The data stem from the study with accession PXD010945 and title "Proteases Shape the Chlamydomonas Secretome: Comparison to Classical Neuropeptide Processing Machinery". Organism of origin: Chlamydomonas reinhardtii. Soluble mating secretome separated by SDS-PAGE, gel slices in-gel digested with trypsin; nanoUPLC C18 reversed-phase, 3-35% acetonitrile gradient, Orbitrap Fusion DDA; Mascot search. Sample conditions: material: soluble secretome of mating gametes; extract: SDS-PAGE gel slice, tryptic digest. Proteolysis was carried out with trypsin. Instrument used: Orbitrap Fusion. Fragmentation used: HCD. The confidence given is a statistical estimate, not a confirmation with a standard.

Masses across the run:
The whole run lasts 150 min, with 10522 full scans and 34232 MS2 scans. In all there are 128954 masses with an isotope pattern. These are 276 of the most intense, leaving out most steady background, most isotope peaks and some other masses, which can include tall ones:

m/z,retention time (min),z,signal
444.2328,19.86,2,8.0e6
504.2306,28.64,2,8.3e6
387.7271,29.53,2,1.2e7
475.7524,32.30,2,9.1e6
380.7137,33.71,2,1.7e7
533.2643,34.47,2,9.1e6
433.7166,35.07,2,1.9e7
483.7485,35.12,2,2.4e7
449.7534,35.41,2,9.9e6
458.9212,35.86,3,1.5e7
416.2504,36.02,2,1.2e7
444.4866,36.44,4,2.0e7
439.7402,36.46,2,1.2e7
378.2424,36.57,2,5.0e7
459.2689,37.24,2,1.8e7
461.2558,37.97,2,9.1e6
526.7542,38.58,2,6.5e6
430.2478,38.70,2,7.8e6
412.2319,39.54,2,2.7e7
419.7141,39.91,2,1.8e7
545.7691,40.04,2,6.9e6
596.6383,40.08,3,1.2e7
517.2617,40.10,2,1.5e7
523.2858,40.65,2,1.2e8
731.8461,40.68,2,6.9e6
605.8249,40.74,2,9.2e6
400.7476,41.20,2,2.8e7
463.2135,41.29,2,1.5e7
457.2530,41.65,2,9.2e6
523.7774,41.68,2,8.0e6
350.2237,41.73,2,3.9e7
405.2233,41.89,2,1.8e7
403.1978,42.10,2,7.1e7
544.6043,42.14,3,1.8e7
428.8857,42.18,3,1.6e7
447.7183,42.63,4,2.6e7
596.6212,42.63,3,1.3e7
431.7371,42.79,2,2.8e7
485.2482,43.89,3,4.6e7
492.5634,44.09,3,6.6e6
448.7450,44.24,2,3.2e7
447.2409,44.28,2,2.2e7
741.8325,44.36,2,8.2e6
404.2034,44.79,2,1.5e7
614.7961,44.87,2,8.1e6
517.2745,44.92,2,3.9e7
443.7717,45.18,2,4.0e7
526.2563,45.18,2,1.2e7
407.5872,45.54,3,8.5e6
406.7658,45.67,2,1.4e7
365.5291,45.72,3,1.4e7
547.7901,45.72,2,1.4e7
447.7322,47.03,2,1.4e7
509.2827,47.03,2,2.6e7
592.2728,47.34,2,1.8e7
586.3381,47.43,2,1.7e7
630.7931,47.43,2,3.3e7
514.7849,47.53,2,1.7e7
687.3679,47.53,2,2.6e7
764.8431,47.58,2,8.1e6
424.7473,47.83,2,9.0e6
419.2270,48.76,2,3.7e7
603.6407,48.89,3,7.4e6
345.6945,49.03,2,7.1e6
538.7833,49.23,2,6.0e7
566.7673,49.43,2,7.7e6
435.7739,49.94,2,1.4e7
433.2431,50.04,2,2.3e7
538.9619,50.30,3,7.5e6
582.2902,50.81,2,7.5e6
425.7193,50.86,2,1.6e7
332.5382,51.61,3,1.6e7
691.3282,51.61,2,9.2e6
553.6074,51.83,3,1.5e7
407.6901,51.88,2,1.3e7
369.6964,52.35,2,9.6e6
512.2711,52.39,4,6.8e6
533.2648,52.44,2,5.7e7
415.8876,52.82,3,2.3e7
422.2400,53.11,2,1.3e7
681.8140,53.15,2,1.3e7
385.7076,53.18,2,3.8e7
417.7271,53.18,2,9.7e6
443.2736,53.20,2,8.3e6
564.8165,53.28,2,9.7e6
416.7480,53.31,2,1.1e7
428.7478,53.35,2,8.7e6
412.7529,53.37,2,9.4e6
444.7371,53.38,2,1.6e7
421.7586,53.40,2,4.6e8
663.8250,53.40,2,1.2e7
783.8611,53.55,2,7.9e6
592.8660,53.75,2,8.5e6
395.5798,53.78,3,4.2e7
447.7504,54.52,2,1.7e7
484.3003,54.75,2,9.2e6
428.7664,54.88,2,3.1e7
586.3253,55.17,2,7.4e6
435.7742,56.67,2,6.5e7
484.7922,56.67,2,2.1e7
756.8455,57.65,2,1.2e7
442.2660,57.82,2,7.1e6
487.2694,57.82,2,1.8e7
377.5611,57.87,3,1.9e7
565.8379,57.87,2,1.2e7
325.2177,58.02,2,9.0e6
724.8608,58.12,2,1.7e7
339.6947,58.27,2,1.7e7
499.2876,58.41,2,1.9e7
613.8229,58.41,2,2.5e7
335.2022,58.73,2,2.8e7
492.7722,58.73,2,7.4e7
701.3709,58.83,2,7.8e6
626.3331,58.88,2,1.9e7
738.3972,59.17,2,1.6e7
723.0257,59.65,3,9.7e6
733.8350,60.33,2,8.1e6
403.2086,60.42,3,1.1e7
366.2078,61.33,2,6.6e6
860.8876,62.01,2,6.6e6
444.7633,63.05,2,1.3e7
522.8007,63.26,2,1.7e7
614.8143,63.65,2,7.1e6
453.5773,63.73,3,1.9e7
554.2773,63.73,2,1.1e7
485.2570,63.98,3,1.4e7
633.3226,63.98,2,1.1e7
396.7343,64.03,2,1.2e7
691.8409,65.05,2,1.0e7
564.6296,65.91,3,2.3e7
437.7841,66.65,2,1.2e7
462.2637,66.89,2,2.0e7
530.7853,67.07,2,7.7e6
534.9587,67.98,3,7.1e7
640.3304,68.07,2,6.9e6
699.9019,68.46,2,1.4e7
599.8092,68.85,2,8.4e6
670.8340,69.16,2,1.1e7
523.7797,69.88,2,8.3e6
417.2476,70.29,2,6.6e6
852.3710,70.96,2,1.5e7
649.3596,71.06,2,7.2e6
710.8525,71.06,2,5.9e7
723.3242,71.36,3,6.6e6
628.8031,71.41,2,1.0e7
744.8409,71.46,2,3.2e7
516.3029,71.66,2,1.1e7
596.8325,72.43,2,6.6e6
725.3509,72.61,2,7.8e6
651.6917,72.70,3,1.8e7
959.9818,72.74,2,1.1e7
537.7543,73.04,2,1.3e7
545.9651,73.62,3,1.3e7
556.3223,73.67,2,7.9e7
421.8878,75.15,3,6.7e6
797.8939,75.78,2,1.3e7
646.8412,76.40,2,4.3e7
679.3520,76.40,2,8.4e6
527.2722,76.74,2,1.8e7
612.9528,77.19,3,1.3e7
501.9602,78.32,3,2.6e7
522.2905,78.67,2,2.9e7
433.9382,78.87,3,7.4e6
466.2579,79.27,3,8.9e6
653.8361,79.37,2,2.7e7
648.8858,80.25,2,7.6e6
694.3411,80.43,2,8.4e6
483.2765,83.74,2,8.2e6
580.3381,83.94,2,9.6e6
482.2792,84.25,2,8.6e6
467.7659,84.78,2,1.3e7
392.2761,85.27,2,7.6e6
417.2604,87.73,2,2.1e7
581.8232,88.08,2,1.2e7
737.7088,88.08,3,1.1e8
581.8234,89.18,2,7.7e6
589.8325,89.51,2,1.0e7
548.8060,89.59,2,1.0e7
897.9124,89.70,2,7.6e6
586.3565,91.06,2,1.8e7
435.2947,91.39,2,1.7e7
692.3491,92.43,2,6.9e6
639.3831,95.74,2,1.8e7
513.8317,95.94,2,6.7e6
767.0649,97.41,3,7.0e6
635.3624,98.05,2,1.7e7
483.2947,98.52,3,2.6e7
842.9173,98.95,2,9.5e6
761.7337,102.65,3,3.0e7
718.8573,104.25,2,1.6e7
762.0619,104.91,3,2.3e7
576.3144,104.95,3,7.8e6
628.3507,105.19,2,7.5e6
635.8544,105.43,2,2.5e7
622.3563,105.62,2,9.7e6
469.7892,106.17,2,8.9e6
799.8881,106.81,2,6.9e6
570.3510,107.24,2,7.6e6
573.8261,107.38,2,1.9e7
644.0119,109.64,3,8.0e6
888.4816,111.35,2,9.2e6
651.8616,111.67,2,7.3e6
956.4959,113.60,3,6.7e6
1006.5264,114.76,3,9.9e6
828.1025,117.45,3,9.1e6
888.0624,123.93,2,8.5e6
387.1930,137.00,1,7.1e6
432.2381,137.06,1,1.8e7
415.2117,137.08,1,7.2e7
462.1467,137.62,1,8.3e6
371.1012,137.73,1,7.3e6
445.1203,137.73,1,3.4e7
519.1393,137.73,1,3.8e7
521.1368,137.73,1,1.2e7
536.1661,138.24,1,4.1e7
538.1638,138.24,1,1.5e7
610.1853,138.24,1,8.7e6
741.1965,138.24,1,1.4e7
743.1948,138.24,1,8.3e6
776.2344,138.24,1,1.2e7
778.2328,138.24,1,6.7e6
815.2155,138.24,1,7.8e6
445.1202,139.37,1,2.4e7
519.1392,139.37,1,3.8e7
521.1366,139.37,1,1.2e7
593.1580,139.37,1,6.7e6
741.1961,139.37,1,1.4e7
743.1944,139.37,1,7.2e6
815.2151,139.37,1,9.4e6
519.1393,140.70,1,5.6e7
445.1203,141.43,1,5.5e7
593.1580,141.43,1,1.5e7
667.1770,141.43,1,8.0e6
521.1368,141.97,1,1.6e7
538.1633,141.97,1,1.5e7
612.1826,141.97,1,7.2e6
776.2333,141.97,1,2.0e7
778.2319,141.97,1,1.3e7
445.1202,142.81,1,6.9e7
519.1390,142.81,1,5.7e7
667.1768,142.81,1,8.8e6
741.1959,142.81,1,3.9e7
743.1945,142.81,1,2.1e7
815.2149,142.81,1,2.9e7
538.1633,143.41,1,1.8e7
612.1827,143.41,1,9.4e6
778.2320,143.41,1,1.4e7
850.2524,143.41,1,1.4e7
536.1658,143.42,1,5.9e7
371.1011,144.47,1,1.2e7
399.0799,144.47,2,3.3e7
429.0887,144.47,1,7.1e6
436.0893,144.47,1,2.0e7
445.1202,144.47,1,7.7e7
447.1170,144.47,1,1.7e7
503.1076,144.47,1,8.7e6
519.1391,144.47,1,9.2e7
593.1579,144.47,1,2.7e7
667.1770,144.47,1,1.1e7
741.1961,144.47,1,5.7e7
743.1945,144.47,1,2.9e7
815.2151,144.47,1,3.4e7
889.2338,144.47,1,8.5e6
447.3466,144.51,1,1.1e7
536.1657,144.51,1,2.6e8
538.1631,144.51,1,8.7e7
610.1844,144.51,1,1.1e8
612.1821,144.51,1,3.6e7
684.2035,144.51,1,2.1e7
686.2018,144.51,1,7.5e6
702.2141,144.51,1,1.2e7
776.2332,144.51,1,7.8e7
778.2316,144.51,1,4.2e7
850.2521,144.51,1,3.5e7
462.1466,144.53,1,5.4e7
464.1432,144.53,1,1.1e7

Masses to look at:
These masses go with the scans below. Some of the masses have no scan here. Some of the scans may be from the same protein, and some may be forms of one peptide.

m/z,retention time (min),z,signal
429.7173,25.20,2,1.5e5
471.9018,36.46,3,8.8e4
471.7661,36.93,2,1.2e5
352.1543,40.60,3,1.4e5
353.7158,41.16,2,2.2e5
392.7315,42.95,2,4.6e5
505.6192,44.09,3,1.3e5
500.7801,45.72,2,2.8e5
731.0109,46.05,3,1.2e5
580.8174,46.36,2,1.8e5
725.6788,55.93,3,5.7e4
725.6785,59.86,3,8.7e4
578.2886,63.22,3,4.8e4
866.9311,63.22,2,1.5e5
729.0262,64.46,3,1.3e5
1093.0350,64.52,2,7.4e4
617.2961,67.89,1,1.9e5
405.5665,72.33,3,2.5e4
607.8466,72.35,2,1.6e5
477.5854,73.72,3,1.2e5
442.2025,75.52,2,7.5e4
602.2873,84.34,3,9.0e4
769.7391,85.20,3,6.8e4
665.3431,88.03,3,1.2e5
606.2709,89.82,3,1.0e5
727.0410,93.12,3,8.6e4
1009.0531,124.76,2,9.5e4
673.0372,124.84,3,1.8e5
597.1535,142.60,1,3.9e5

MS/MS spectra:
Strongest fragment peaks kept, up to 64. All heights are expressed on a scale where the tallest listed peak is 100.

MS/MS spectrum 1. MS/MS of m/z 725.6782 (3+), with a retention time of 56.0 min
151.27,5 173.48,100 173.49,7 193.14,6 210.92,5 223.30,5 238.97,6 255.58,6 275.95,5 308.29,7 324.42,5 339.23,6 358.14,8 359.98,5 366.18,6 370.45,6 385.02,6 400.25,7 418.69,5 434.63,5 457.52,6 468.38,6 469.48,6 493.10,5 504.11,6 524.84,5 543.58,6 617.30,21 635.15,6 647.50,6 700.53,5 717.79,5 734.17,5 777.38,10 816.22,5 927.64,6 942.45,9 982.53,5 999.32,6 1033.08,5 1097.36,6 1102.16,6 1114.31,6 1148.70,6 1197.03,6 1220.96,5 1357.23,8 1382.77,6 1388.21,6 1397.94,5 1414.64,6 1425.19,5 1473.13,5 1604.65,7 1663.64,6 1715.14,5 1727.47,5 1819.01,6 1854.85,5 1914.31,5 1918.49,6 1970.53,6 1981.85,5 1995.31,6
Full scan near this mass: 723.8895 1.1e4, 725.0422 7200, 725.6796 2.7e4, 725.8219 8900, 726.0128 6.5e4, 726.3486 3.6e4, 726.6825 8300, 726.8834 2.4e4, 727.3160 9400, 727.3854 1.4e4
Match: AFHTAQQSAPMEVETM(ox)PGVK
Match confidence: possible
Identified fragments: 400.25 [y4], 617.30 [y11++], 777.38 [y7], 942.45 [b9], 1854.85 [b17-H2O]

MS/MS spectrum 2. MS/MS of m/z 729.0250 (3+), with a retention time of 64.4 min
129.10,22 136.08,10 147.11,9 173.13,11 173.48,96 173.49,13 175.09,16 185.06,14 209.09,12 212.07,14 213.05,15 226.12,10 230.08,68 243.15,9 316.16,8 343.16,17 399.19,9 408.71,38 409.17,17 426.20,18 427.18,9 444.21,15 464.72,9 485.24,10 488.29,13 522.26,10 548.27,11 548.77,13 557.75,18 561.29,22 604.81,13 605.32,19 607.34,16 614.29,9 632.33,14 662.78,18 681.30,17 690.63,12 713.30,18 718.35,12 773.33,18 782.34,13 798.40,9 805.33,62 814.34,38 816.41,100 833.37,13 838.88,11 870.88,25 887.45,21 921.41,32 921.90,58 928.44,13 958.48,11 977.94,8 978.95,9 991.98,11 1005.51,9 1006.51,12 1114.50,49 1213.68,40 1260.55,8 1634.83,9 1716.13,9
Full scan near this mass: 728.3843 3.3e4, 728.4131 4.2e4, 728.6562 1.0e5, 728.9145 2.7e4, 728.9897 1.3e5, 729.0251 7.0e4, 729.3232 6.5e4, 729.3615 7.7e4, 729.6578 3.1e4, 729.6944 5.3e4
Match: IGEGQTENVGELAAPSAPTESK
Match confidence: probable
Identified fragments: 129.10 [y1-H2O], 147.11 [y1], 343.16 [ENV internal], 399.19 [APTE internal], 408.71 [y8++], 444.21 [TENV internal], 485.24 [b5], 561.29 [y5], 632.33 [y6], 798.40 [y8-H2O], 816.41 [y8], 887.45 [y9], 928.44 [b9], 958.48 [y10], 1114.50 [b11]

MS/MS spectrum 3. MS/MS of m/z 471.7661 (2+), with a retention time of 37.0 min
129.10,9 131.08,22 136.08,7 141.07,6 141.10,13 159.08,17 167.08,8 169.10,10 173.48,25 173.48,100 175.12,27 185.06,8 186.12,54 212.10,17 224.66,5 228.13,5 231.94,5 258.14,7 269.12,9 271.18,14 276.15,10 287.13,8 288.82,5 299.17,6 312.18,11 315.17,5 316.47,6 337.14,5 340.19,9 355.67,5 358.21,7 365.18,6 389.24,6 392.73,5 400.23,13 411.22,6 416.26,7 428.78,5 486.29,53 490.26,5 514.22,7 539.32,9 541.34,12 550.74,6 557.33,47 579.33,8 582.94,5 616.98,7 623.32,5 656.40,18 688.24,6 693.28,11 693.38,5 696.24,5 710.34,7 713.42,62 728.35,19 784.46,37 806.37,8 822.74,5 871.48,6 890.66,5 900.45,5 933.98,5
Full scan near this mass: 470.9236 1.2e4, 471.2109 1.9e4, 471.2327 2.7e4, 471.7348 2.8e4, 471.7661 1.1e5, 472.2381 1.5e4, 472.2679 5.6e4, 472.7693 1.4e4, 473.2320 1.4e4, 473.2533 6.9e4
Match: ASAGVAPLEK
Match confidence: confident
Identified fragments: 129.10 [y1-H2O], 131.08 [a2], 141.07 [b2-H2O], 159.08 [b2], 212.10 [b3-H2O], 228.13 [AGV internal], 258.14 [y2-H2O], 269.12 [b4-H2O], 276.15 [y2], 287.13 [b4], 299.17 [AGVA internal], 315.17 [SAGV internal], 340.19 [PLE internal], 389.24 [y3], 392.73 [y8++], 411.22 [APLE internal], 486.29 [y4], 539.32 [y5-H2O], 557.33 [y5], 656.40 [y6], 713.42 [y7], 784.46 [y8], 871.48 [y9]

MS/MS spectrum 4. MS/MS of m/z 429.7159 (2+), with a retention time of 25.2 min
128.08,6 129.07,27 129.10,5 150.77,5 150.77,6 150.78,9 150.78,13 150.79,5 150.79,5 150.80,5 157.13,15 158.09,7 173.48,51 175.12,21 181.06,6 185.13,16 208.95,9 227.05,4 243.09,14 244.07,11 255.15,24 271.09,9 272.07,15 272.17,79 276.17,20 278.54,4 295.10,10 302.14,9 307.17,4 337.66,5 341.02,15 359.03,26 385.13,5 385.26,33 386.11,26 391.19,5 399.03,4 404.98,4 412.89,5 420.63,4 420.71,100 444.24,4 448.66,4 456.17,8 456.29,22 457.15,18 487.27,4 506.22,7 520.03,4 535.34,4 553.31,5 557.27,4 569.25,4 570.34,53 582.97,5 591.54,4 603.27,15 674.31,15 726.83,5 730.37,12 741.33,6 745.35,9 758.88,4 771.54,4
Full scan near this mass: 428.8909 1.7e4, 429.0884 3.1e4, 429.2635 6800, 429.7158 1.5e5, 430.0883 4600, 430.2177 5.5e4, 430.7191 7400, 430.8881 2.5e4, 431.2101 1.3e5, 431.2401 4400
Match: QC(cam)NALPR
Match confidence: confident
Identified fragments: 158.09 [y1-NH3], 175.12 [y1], 255.15 [y2-NH3], 271.09 [b2-H2O], 272.07 [b2-NH3], 272.17 [y2], 385.13 [b3-H2O], 385.26 [y3], 386.11 [b3-NH3], 420.71 [parent-H2O++], 456.17 [b4-H2O], 456.29 [y4], 457.15 [b4-NH3], 553.31 [y5-NH3], 569.25 [b5-H2O], 570.34 [y5], 730.37 [y6]
Probable second peptide in the scan: LAAPDDTR (2+), giving 185.13 [b2], 276.17 [y2], 391.19 [y3], 506.22 [y4], 603.27 [y5], 674.31 [y6], 745.35 [y7]

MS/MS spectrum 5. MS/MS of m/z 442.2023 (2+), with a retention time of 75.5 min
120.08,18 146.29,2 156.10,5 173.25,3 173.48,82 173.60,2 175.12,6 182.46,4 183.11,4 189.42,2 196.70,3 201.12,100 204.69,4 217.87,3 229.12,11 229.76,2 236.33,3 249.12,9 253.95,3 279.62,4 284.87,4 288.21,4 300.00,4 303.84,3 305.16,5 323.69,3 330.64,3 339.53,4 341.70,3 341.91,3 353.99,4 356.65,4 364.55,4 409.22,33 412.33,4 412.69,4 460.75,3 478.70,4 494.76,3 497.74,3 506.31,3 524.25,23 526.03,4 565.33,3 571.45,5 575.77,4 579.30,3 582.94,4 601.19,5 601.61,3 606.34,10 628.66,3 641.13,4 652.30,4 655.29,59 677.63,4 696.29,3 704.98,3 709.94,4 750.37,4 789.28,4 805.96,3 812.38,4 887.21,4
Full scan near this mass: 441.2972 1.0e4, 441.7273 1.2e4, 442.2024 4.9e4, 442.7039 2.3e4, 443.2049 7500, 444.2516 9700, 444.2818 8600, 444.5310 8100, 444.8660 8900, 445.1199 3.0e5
Match: DIMDSFR
Match confidence: probable
Identified fragments: 120.08 [imm. F], 175.12 [y1], 201.12 [a2], 229.12 [b2], 305.16 [y2-NH3], 409.22 [y3], 524.25 [y4], 655.29 [y5]

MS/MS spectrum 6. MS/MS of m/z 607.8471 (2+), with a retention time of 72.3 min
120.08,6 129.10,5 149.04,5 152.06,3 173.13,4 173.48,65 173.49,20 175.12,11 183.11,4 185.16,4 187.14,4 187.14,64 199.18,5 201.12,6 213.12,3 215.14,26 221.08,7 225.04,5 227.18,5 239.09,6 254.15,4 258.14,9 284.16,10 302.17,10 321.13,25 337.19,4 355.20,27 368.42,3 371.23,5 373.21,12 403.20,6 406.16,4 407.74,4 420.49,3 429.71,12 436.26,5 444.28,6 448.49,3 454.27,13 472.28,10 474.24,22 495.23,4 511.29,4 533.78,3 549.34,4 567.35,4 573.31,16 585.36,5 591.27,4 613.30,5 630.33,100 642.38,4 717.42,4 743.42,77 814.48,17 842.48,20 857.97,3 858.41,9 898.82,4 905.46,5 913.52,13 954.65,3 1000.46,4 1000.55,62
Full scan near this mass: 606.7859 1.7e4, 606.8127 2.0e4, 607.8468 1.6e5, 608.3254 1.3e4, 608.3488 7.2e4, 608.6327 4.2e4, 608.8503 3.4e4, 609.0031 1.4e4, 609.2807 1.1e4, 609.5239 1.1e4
Match: TLSAVLGVANNR
Match confidence: confident
Identified fragments: 173.13 [LS-CO internal], 175.12 [y1], 183.11 [LS-H2O internal], 187.14 [a2], 201.12 [LS internal], 215.14 [b2], 258.14 [SAV internal], 284.16 [b3-H2O], 302.17 [b3], 355.20 [b4-H2O], 371.23 [LSAV internal], 373.21 [b4], 403.20 [y3], 444.28 [a5], 454.27 [b5-H2O], 472.28 [b5], 474.24 [y4], 567.35 [b6-H2O], 573.31 [y5], 585.36 [b6], 613.30 [y6-NH3], 630.33 [y6], 642.38 [b7], 743.42 [y7], 842.48 [y8], 913.52 [y9], 1000.55 [y10]

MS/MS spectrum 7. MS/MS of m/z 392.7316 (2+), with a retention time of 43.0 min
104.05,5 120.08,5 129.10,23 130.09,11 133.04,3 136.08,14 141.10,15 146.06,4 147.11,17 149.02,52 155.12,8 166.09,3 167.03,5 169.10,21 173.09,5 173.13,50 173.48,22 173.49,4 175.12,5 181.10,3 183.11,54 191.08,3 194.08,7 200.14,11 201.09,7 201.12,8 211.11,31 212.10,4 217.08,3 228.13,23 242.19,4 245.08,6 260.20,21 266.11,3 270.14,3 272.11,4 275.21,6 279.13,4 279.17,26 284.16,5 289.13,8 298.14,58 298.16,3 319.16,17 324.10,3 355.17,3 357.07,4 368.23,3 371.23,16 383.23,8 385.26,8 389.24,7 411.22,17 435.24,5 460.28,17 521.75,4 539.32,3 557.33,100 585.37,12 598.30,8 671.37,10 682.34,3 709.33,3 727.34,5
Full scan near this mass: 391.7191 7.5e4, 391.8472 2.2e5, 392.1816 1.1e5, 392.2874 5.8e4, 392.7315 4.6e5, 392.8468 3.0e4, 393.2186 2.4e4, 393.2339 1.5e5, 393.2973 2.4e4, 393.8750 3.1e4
Match: LNPAELK
Match confidence: confident
Identified fragments: 129.10 [y1-H2O], 130.09 [y1-NH3], 147.11 [y1], 200.14 [a2], 211.11 [b2-NH3], 228.13 [b2], 242.19 [y2-H2O], 260.20 [y2], 279.17 [y5++], 298.14 [PAE internal], 371.23 [y3-H2O], 389.24 [y3], 411.22 [PAEL internal], 460.28 [y4], 539.32 [y5-H2O], 557.33 [y5], 671.37 [y6]

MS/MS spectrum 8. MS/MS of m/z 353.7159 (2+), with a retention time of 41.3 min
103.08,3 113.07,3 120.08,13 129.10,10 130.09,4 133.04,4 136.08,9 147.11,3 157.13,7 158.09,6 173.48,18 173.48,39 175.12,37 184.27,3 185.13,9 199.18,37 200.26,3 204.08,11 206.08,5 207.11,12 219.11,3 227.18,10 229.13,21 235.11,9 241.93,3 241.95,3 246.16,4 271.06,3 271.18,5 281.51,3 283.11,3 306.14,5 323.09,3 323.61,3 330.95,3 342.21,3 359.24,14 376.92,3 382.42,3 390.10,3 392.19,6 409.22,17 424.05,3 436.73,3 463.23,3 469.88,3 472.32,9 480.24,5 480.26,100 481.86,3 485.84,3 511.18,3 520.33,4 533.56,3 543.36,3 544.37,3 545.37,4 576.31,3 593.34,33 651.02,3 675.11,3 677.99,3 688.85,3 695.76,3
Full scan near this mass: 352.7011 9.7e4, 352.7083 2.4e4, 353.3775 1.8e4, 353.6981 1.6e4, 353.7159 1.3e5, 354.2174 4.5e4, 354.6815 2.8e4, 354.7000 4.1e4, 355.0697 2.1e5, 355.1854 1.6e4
Match: KGGGIFK
Match confidence: possible
Identified fragments: 120.08 [imm. F], 129.10 [y1-H2O], 130.09 [y1-NH3], 147.11 [y1]

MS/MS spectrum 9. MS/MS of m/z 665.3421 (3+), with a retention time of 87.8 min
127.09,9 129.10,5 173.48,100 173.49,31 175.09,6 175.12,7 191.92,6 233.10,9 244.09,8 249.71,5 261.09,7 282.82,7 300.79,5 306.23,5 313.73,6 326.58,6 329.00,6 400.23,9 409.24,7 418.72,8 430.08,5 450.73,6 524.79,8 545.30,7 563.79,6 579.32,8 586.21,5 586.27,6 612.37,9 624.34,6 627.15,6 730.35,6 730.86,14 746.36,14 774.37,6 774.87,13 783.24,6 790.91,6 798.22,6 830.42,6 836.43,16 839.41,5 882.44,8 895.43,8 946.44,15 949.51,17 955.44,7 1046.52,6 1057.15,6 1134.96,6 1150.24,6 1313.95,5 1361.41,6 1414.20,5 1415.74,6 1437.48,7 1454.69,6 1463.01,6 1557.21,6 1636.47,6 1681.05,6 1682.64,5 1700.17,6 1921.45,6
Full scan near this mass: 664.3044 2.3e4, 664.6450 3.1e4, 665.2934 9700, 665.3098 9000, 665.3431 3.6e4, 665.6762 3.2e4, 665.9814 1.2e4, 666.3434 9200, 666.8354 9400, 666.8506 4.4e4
Match: HTLGAVAEGLVAEAM(ox)QPQR
Match confidence: probable
Identified fragments: 175.12 [y1], 400.23 [y3], 418.72 [b9++], 524.79 [b11++], 579.32 [b6], 746.36 [y6], 836.43 [b9], 882.44 [y8-CH4SO], 946.44 [y8], 949.51 [b10]

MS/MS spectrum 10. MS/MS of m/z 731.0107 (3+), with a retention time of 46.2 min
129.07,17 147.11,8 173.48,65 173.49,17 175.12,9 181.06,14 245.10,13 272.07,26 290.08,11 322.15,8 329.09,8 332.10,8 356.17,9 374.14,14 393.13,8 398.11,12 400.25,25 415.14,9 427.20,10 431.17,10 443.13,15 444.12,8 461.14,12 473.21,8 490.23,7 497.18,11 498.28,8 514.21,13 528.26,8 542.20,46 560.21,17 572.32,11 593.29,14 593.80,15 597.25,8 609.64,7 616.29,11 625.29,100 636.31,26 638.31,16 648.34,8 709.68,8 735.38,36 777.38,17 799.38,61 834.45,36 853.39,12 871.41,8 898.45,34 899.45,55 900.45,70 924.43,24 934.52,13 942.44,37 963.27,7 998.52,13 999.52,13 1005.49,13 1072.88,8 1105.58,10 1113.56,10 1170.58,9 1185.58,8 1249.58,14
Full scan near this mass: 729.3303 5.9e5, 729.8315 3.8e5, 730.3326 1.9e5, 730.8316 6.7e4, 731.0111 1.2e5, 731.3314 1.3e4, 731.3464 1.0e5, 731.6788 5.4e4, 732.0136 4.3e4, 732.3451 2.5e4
Match: AFHTAQQSAPM(ox)EVETM(ox)PGVK
Match confidence: probable
Identified fragments: 147.11 [y1], 356.17 [b3], 374.14 [PM(ox)E internal], 400.25 [y4], 427.20 [b8-H2O++], 473.21 [PM(ox)EV internal], 528.26 [b5], 593.29 [y11-CH4SO++], 593.80 [y11-CH4SO++ isotope], 616.29 [y11-H2O++], 625.29 [y11++], 648.34 [y6], 709.68 [parent-CH4SO+++], 777.38 [y7], 853.39 [b8-H2O], 871.41 [b8], 924.43 [b9-H2O], 942.44 [b9], 1005.49 [y9], 1185.58 [y11-CH4SO], 1249.58 [y11]

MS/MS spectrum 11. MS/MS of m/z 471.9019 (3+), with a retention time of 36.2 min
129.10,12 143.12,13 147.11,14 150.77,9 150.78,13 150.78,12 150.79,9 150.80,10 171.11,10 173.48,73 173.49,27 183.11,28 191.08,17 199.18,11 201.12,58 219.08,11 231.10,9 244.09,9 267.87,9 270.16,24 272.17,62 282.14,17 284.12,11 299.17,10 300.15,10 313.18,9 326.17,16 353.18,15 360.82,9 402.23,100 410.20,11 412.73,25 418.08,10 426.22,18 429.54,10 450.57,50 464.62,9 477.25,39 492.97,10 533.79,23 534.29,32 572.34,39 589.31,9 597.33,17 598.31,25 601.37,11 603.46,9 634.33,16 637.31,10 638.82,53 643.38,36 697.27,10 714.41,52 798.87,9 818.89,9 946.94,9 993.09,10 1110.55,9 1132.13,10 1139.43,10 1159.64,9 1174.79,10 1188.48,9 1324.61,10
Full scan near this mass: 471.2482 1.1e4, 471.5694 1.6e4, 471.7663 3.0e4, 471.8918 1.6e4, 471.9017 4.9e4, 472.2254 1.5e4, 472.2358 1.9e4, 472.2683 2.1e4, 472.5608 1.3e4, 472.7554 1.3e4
Match: M(ox)AEIEGLDAHRR
Match confidence: probable
Identified fragments: 191.08 [a2], 219.08 [b2], 270.16 [y4++], 284.12 [b3-CH4SO], 412.73 [y7++], 450.57 [parent-CH4SO+++], 477.25 [y8++], 533.79 [y9++], 589.31 [y10-H2O++], 598.31 [y10++], 637.31 [y5-NH3]
Probable second peptide in the scan: EVAAGIPASK (2+), giving 147.11 [y1], 300.15 [b3], 402.23 [y4], 572.34 [y6], 643.38 [y7], 714.41 [y8]

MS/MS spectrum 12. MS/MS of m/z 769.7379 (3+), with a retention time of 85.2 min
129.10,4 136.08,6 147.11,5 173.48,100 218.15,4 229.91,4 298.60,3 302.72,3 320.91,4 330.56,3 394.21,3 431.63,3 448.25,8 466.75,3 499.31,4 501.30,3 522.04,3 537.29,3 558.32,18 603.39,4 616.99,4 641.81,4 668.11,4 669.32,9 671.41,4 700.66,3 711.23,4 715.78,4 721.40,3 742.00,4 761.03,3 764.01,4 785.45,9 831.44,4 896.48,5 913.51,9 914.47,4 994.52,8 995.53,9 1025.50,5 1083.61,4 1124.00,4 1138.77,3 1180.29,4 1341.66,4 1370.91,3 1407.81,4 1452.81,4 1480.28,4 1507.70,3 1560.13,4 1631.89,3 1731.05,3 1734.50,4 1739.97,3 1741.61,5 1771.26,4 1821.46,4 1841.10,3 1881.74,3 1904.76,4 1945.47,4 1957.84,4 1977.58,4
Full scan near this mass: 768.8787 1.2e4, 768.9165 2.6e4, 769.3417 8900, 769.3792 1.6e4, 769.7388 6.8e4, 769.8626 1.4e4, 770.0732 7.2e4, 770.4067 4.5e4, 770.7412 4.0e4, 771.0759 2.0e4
Match: KM(ox)TVQNLTYEGLQNLGPSVAK
Match confidence: confident
Identified fragments: 129.10 [y1-H2O], 136.08 [imm. Y], 147.11 [y1], 218.15 [y2], 448.25 [y9-H2O++], 466.75 [b8++], 501.30 [y5], 558.32 [y6], 671.41 [y7], 785.45 [y8], 831.44 [b7], 896.48 [y9-NH3], 913.51 [y9], 914.47 [b8-H2O], 1083.61 [y11]

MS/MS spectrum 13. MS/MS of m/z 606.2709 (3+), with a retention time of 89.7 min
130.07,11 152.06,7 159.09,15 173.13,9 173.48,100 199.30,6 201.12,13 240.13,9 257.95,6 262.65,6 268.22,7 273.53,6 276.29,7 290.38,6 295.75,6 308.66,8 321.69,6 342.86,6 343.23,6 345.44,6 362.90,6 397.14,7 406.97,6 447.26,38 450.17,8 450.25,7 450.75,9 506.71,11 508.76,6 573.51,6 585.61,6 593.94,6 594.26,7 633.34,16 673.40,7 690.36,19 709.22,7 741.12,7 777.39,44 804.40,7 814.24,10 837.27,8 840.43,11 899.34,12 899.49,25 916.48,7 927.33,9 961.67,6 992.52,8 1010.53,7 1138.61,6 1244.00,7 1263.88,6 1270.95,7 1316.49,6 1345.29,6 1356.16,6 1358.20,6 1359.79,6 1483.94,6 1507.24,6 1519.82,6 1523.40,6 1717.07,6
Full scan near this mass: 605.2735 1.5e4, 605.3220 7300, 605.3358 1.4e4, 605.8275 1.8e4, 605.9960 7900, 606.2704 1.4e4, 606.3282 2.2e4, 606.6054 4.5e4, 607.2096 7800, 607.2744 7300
Match: unidentified

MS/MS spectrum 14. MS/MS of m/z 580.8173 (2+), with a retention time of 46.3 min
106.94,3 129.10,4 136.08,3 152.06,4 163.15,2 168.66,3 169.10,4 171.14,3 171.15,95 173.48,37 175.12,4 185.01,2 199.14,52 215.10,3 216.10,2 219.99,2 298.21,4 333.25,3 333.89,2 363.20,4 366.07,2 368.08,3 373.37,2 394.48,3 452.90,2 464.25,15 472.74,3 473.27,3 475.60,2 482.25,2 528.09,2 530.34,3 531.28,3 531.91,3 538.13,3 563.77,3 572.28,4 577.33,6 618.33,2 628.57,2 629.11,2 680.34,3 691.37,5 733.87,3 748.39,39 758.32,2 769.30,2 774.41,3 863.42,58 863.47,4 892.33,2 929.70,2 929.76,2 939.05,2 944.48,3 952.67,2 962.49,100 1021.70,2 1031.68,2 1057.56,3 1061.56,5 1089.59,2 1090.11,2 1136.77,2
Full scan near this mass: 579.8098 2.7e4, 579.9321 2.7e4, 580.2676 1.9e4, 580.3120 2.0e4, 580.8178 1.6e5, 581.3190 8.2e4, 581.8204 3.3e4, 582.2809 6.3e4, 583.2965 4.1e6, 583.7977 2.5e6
Match: VVVDGNLTTSR
Match confidence: confident
Identified fragments: 171.15 [a2], 175.12 [y1], 199.14 [b2], 215.10 [VD internal], 298.21 [b3], 363.20 [y3], 464.25 [y4], 472.74 [y9-H2O++], 531.28 [y10++], 577.33 [y5], 691.37 [y6], 748.39 [y7], 863.42 [y8], 944.48 [y9-H2O], 962.49 [y9], 1061.56 [y10]

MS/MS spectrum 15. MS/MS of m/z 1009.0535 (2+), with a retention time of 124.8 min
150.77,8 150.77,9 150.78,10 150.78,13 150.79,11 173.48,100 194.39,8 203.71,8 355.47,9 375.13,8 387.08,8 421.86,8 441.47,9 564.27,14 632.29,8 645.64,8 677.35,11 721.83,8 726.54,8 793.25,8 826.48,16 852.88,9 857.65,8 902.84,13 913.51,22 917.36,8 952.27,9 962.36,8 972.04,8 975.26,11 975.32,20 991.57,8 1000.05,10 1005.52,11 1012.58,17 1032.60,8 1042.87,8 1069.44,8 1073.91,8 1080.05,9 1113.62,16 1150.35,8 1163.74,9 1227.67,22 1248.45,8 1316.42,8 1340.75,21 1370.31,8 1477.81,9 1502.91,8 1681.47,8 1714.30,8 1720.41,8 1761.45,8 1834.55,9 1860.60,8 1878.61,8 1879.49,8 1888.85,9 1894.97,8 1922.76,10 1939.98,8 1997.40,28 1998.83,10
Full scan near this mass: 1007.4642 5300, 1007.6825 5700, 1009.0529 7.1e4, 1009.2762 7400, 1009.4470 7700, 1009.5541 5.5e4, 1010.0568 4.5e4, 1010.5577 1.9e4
Match: IDFTSILNTVSPIVENVR
Match confidence: probable
Identified fragments: 564.27 [b5], 677.35 [b6], 826.48 [y7], 913.51 [y8], 1000.05 [parent-H2O++], 1005.52 [b9], 1012.58 [y9], 1113.62 [y10], 1227.67 [y11], 1340.75 [y12]

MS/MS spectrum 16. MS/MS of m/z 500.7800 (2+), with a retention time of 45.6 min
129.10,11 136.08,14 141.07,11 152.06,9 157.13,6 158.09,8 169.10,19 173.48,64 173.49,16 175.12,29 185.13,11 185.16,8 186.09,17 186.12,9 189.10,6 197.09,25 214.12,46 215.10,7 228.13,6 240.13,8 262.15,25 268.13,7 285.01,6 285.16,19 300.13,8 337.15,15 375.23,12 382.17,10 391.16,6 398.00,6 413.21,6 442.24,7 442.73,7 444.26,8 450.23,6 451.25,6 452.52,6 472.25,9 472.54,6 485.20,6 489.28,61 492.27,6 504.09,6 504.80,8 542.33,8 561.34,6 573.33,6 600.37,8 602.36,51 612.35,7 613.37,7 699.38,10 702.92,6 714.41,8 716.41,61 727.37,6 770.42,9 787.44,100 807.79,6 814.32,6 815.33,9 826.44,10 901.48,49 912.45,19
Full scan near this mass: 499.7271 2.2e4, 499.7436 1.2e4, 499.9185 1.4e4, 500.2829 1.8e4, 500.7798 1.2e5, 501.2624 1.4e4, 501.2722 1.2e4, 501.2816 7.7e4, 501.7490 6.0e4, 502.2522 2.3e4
Match: VNANLNISR
Match confidence: confident
Identified fragments: 158.09 [y1-NH3], 175.12 [y1], 186.09 [NA internal], 186.12 [a2], 197.09 [b2-NH3], 214.12 [b2], 228.13 [NL internal], 262.15 [y2], 268.13 [b3-NH3], 285.16 [b3], 300.13 [NAN internal], 375.23 [y3], 382.17 [b4-NH3], 413.21 [NANL internal], 442.24 [y8-H2O++], 442.73 [y8-NH3++], 451.25 [y8++], 472.25 [y4-NH3], 489.28 [y4], 492.27 [parent-NH3++], 602.36 [y5], 699.38 [y6-NH3], 716.41 [y6], 770.42 [y7-NH3], 787.44 [y7], 826.44 [b8], 901.48 [y8]

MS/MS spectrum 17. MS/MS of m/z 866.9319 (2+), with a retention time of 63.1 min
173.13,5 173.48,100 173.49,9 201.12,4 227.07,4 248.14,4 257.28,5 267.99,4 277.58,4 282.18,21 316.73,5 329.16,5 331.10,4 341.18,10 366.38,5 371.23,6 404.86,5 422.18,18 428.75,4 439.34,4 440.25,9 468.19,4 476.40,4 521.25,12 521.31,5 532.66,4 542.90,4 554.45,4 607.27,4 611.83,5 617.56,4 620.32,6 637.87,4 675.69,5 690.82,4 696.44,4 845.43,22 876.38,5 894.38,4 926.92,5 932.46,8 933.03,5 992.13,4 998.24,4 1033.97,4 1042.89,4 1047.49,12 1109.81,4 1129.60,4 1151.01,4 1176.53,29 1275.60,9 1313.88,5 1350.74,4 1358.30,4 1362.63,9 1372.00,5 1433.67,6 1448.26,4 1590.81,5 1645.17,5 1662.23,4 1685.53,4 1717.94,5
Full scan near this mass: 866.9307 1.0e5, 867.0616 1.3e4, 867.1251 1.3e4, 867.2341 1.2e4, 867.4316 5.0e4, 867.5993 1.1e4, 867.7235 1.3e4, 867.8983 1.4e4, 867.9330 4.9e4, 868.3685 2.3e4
Match: VTVASVEDSPQVVC(cam)SR
Match confidence: confident
Identified fragments: 173.13 [a2], 201.12 [b2], 282.18 [b3-H2O], 371.23 [b4], 422.18 [y3], 440.25 [b5-H2O], 521.25 [y4], 620.32 [y5], 845.43 [y7], 932.46 [y8], 1047.49 [y9], 1176.53 [y10], 1275.60 [y11], 1362.63 [y12], 1433.67 [y13]

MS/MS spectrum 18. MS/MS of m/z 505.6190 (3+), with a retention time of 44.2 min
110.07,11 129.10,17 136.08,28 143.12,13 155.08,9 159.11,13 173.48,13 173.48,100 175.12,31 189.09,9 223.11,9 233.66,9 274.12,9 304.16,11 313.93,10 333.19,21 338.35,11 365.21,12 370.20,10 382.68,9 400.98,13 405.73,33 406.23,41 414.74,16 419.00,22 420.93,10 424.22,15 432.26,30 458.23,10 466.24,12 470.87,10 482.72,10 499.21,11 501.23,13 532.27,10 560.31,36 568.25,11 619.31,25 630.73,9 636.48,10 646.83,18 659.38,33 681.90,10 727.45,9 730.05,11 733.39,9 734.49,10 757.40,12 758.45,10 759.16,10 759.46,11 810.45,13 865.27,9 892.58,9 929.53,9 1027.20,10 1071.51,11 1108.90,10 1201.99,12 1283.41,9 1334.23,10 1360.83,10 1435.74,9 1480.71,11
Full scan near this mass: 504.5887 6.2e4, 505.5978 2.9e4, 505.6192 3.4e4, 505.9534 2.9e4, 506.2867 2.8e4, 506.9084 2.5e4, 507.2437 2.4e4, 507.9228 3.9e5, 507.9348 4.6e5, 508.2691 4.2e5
Match: KALGHSYVVQVASR
Match confidence: probable
Identified fragments: 110.07 [imm. H], 136.08 [imm. Y], 175.12 [y1], 333.19 [y3], 370.20 [b7-H2O++], 432.26 [y4], 560.31 [y5], 659.38 [y6], 757.40 [b7], 758.45 [y7]

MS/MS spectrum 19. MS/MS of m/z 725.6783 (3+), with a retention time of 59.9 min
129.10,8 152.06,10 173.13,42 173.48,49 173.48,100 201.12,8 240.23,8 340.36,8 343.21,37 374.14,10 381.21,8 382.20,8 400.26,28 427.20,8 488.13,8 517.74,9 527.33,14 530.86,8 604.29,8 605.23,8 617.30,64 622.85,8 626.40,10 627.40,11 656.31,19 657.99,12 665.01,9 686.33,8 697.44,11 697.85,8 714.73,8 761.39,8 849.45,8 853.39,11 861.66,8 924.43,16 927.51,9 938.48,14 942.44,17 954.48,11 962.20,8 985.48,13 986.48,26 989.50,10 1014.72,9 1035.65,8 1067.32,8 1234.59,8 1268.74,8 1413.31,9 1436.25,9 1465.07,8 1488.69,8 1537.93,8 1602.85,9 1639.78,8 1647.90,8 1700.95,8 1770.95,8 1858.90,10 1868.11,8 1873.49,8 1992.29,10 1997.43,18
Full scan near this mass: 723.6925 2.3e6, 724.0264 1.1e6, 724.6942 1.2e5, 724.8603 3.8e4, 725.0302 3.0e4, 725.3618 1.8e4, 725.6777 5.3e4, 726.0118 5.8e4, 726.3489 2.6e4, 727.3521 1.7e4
Relative to scan 10, the neutral mass is about 16.00 Da lighter. Shared peaks include scan 10's b9 and y4. Shifted by that mass, divided by the ion's charge: that scan's y7 to 761.39, y9 to 989.50, y11++ to 617.30.
Match: AFHTAQQSAPM(ox)EVETMPGVK
Match confidence: probable
Identified fragments: 129.10 [y1-H2O], 374.14 [PM(ox)E internal], 400.26 [y4], 427.20 [b8-H2O++], 617.30 [y11++], 656.31 [b6], 761.39 [y7], 853.39 [b8-H2O], 924.43 [b9-H2O], 942.44 [b9], 989.50 [y9]

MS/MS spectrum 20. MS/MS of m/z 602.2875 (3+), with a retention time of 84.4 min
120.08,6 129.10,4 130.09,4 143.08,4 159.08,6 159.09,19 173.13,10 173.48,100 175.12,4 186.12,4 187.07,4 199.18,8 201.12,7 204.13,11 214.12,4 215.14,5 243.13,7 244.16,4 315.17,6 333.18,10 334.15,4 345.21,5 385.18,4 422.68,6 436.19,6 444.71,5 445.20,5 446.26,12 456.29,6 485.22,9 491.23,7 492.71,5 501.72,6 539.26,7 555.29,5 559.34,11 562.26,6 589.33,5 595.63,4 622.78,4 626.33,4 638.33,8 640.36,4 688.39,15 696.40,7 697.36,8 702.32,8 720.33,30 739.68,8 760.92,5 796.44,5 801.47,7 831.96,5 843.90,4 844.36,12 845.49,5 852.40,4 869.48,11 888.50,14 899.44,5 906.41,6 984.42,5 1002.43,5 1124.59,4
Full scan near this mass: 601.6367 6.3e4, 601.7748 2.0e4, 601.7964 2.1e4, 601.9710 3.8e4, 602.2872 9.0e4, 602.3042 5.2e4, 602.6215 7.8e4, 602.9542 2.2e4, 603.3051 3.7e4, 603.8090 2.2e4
Match: AGGAQAVAAMAWGTASC(cam)PK
Match confidence: confident
Identified fragments: 129.10 [y1-H2O], 130.09 [y1-NH3], 159.09 [imm. W], 244.16 [y2], 385.18 [b5], 444.71 [y8-H2O++], 445.20 [y8-NH3++], 491.23 [y4], 555.29 [b7], 562.26 [y5], 626.33 [b8], 697.36 [b9], 702.32 [y7-H2O], 720.33 [y7], 899.44 [b11], 906.41 [y8]
Probable second peptide in the scan: M(ox)SHISTGGGASLELLEGK (3+), giving 204.13 [y2], 333.18 [y3], 446.26 [y4], 485.22 [b4], 559.34 [y5], 688.39 [y6], 801.47 [y7], 844.36 [b9], 888.50 [y8], 1002.43 [b11]

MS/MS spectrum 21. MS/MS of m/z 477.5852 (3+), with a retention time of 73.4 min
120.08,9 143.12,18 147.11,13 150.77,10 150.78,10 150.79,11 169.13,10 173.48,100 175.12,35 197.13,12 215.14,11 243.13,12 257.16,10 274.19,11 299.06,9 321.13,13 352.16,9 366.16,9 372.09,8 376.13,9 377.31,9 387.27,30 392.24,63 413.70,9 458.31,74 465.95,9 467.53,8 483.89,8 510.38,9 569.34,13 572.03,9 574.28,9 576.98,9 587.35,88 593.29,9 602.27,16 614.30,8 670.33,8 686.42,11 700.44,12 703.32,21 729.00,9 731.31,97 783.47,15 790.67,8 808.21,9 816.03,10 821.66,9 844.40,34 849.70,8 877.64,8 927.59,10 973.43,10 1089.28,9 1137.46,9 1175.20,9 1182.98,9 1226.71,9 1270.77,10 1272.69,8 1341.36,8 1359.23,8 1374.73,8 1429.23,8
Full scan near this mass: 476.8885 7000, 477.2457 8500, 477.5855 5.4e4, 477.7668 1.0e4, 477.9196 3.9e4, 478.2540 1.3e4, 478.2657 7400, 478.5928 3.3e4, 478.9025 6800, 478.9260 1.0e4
Match: LRDC(cam)GELEALVR
Match confidence: confident
Identified fragments: 175.12 [y1], 215.14 [EL-CO internal], 243.13 [EL internal], 257.16 [y2-NH3], 274.19 [y2], 366.16 [b6++], 387.27 [y3], 413.70 [b7-H2O++], 458.31 [y4], 569.34 [y5-H2O], 574.28 [a5], 587.35 [y5], 602.27 [b5], 700.44 [y6], 703.32 [a6], 731.31 [b6], 844.40 [b7], 973.43 [b8]

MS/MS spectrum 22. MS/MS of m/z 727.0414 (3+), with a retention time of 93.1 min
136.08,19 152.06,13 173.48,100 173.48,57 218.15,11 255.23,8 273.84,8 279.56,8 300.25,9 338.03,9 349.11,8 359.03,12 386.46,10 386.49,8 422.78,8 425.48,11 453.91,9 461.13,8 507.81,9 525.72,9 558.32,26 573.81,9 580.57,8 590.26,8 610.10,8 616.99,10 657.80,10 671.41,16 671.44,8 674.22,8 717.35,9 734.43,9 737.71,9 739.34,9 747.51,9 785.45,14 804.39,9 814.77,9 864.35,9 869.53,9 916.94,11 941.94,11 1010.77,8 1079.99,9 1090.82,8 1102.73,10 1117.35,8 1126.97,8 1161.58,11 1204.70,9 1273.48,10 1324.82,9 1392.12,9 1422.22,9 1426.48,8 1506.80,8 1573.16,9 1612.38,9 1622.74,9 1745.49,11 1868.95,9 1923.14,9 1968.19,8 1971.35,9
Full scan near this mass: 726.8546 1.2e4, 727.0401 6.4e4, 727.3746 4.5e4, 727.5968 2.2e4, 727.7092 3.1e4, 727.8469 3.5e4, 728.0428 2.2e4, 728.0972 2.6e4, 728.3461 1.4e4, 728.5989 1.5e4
Compared with scan 12, the neutral mass is about 128.09 Da lighter. The peaks in common include scan 12's y2, y6, y7 and y8.
Match: M(ox)TVQNLTYEGLQNLGPSVAK
Match confidence: probable
Identified fragments: 136.08 [imm. Y], 218.15 [y2], 558.32 [y6], 590.26 [b5], 671.41 [y7], 785.45 [y8], 804.39 [b7]

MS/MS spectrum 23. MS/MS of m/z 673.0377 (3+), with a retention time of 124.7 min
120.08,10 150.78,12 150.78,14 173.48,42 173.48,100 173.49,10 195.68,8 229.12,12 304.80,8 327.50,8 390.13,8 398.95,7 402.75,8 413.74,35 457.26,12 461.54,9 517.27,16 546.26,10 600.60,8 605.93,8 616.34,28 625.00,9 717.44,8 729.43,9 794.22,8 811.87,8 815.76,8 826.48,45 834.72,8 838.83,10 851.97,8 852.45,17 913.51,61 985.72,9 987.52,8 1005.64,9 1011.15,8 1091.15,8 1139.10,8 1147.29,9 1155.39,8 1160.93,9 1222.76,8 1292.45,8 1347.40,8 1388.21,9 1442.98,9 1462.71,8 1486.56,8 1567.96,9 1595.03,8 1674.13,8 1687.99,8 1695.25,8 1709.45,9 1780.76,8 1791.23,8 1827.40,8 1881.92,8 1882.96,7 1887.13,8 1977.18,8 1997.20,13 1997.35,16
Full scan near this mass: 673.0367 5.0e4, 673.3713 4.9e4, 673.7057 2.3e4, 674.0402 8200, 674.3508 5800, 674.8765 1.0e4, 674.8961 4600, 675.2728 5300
Match: IDFTSILNTVSPIVENVR
Match confidence: probable
Identified fragments: 120.08 [imm. F], 229.12 [b2], 413.74 [y7++], 457.26 [y8++], 517.27 [y4], 546.26 [b5-H2O], 616.34 [y5], 729.43 [y6], 826.48 [y7], 913.51 [y8], 987.52 [b9-H2O]

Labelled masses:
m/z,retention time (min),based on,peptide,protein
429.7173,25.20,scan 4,QC(cam)NALPR,"Histidinol dehydrogenase, chloroplastic (A0A2K3E0A8)"
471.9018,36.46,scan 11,M(ox)AEIEGLDAHRR,"Histidinol dehydrogenase, chloroplastic (A0A2K3E0A8)"
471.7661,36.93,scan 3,ASAGVAPLEK,DJ-1/PfpI domain-containing protein (A0A2K3E8F4)
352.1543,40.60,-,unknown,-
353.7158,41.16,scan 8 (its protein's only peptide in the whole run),KGGGIFK (uncertain),"Uncharacterized protein (A0A2K3E731), if the peptide is right (rests on one peptide)"
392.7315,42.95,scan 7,LNPAELK,"Histidinol dehydrogenase, chloroplastic (A0A2K3E0A8)"
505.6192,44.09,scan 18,KALGHSYVVQVASR,"Histidinol dehydrogenase, chloroplastic (A0A2K3E0A8)"
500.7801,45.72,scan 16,VNANLNISR,protein-serine/threonine phosphatase (A0A2K3CTY6)
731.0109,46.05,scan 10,AFHTAQQSAPM(ox)EVETM(ox)PGVK,"Histidinol dehydrogenase, chloroplastic (A0A2K3E0A8)"
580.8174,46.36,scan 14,VVVDGNLTTSR,DJ-1/PfpI domain-containing protein (A0A2K3E8F4)
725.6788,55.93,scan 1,AFHTAQQSAPMEVETM(ox)PGVK (uncertain),"Histidinol dehydrogenase, chloroplastic (A0A2K3E0A8), if the peptide is right"
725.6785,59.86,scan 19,AFHTAQQSAPM(ox)EVETMPGVK,"Histidinol dehydrogenase, chloroplastic (A0A2K3E0A8)"
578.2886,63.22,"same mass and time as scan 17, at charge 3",VTVASVEDSPQVVC(cam)SR,DJ-1/PfpI domain-containing protein (A0A2K3E8F4)
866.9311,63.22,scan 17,VTVASVEDSPQVVC(cam)SR,DJ-1/PfpI domain-containing protein (A0A2K3E8F4)
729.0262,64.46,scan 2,IGEGQTENVGELAAPSAPTESK,Uncharacterized protein (A0A2K3D855)
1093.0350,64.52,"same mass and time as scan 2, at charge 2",IGEGQTENVGELAAPSAPTESK,Uncharacterized protein (A0A2K3D855)
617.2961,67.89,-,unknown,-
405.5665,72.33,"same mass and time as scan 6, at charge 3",TLSAVLGVANNR,PsbP C-terminal domain-containing protein (A0A2K3DGM6)
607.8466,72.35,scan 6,TLSAVLGVANNR,PsbP C-terminal domain-containing protein (A0A2K3DGM6)
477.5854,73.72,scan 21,LRDC(cam)GELEALVR,DJ-1/PfpI domain-containing protein (A0A2K3E8F4)
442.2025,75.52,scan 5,DIMDSFR,PsbP C-terminal domain-containing protein (A0A2K3DGM6)
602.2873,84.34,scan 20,AGGAQAVAAMAWGTASC(cam)PK,"Histidinol dehydrogenase, chloroplastic (A0A2K3E0A8)"
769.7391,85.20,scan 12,KM(ox)TVQNLTYEGLQNLGPSVAK,"Histidinol dehydrogenase, chloroplastic (A0A2K3E0A8)"
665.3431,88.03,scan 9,HTLGAVAEGLVAEAM(ox)QPQR,protein-serine/threonine phosphatase (A0A2K3CTY6)
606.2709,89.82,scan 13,unknown,-
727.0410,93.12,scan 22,M(ox)TVQNLTYEGLQNLGPSVAK,"Histidinol dehydrogenase, chloroplastic (A0A2K3E0A8)"
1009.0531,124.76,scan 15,IDFTSILNTVSPIVENVR,"Histidinol dehydrogenase, chloroplastic (A0A2K3E0A8)"
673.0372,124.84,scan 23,IDFTSILNTVSPIVENVR,"Histidinol dehydrogenase, chloroplastic (A0A2K3E0A8)"
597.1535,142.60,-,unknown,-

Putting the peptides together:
- Scans 3, 14, 17 and 21: 4 peptides of DJ-1/PfpI domain-containing protein (CHLRE_01g056331v5, A0A2K3E8F4). These scans cover residues 2-11, 40-55, 88-99 and 150-160 of its 196 residues.
- Scans 4, 7, 10, 11, 12, 15, 18, 19, 20, 22 and 23: 9 peptides of Histidinol dehydrogenase, chloroplastic (CHLRE_02g077350v5, A0A2K3E0A8). These scans cover residues 15-21, 29-46, 97-116, 188-206, 292-298, 304-317 and 393-425 of its 434 residues. Scan 1 may belong here too.
- Scans 5 and 6: 2 peptides of PsbP C-terminal domain-containing protein (CHLRE_08g362900v5, A0A2K3DGM6). These scans cover residues 220-231 and 253-259 of its 265 residues.
- Scans 9 and 16: 2 peptides of protein-serine/threonine phosphatase (CHLRE_16g672397v5, A0A2K3CTY6). These scans cover residues 224-232 and 298-316 of its 363 residues.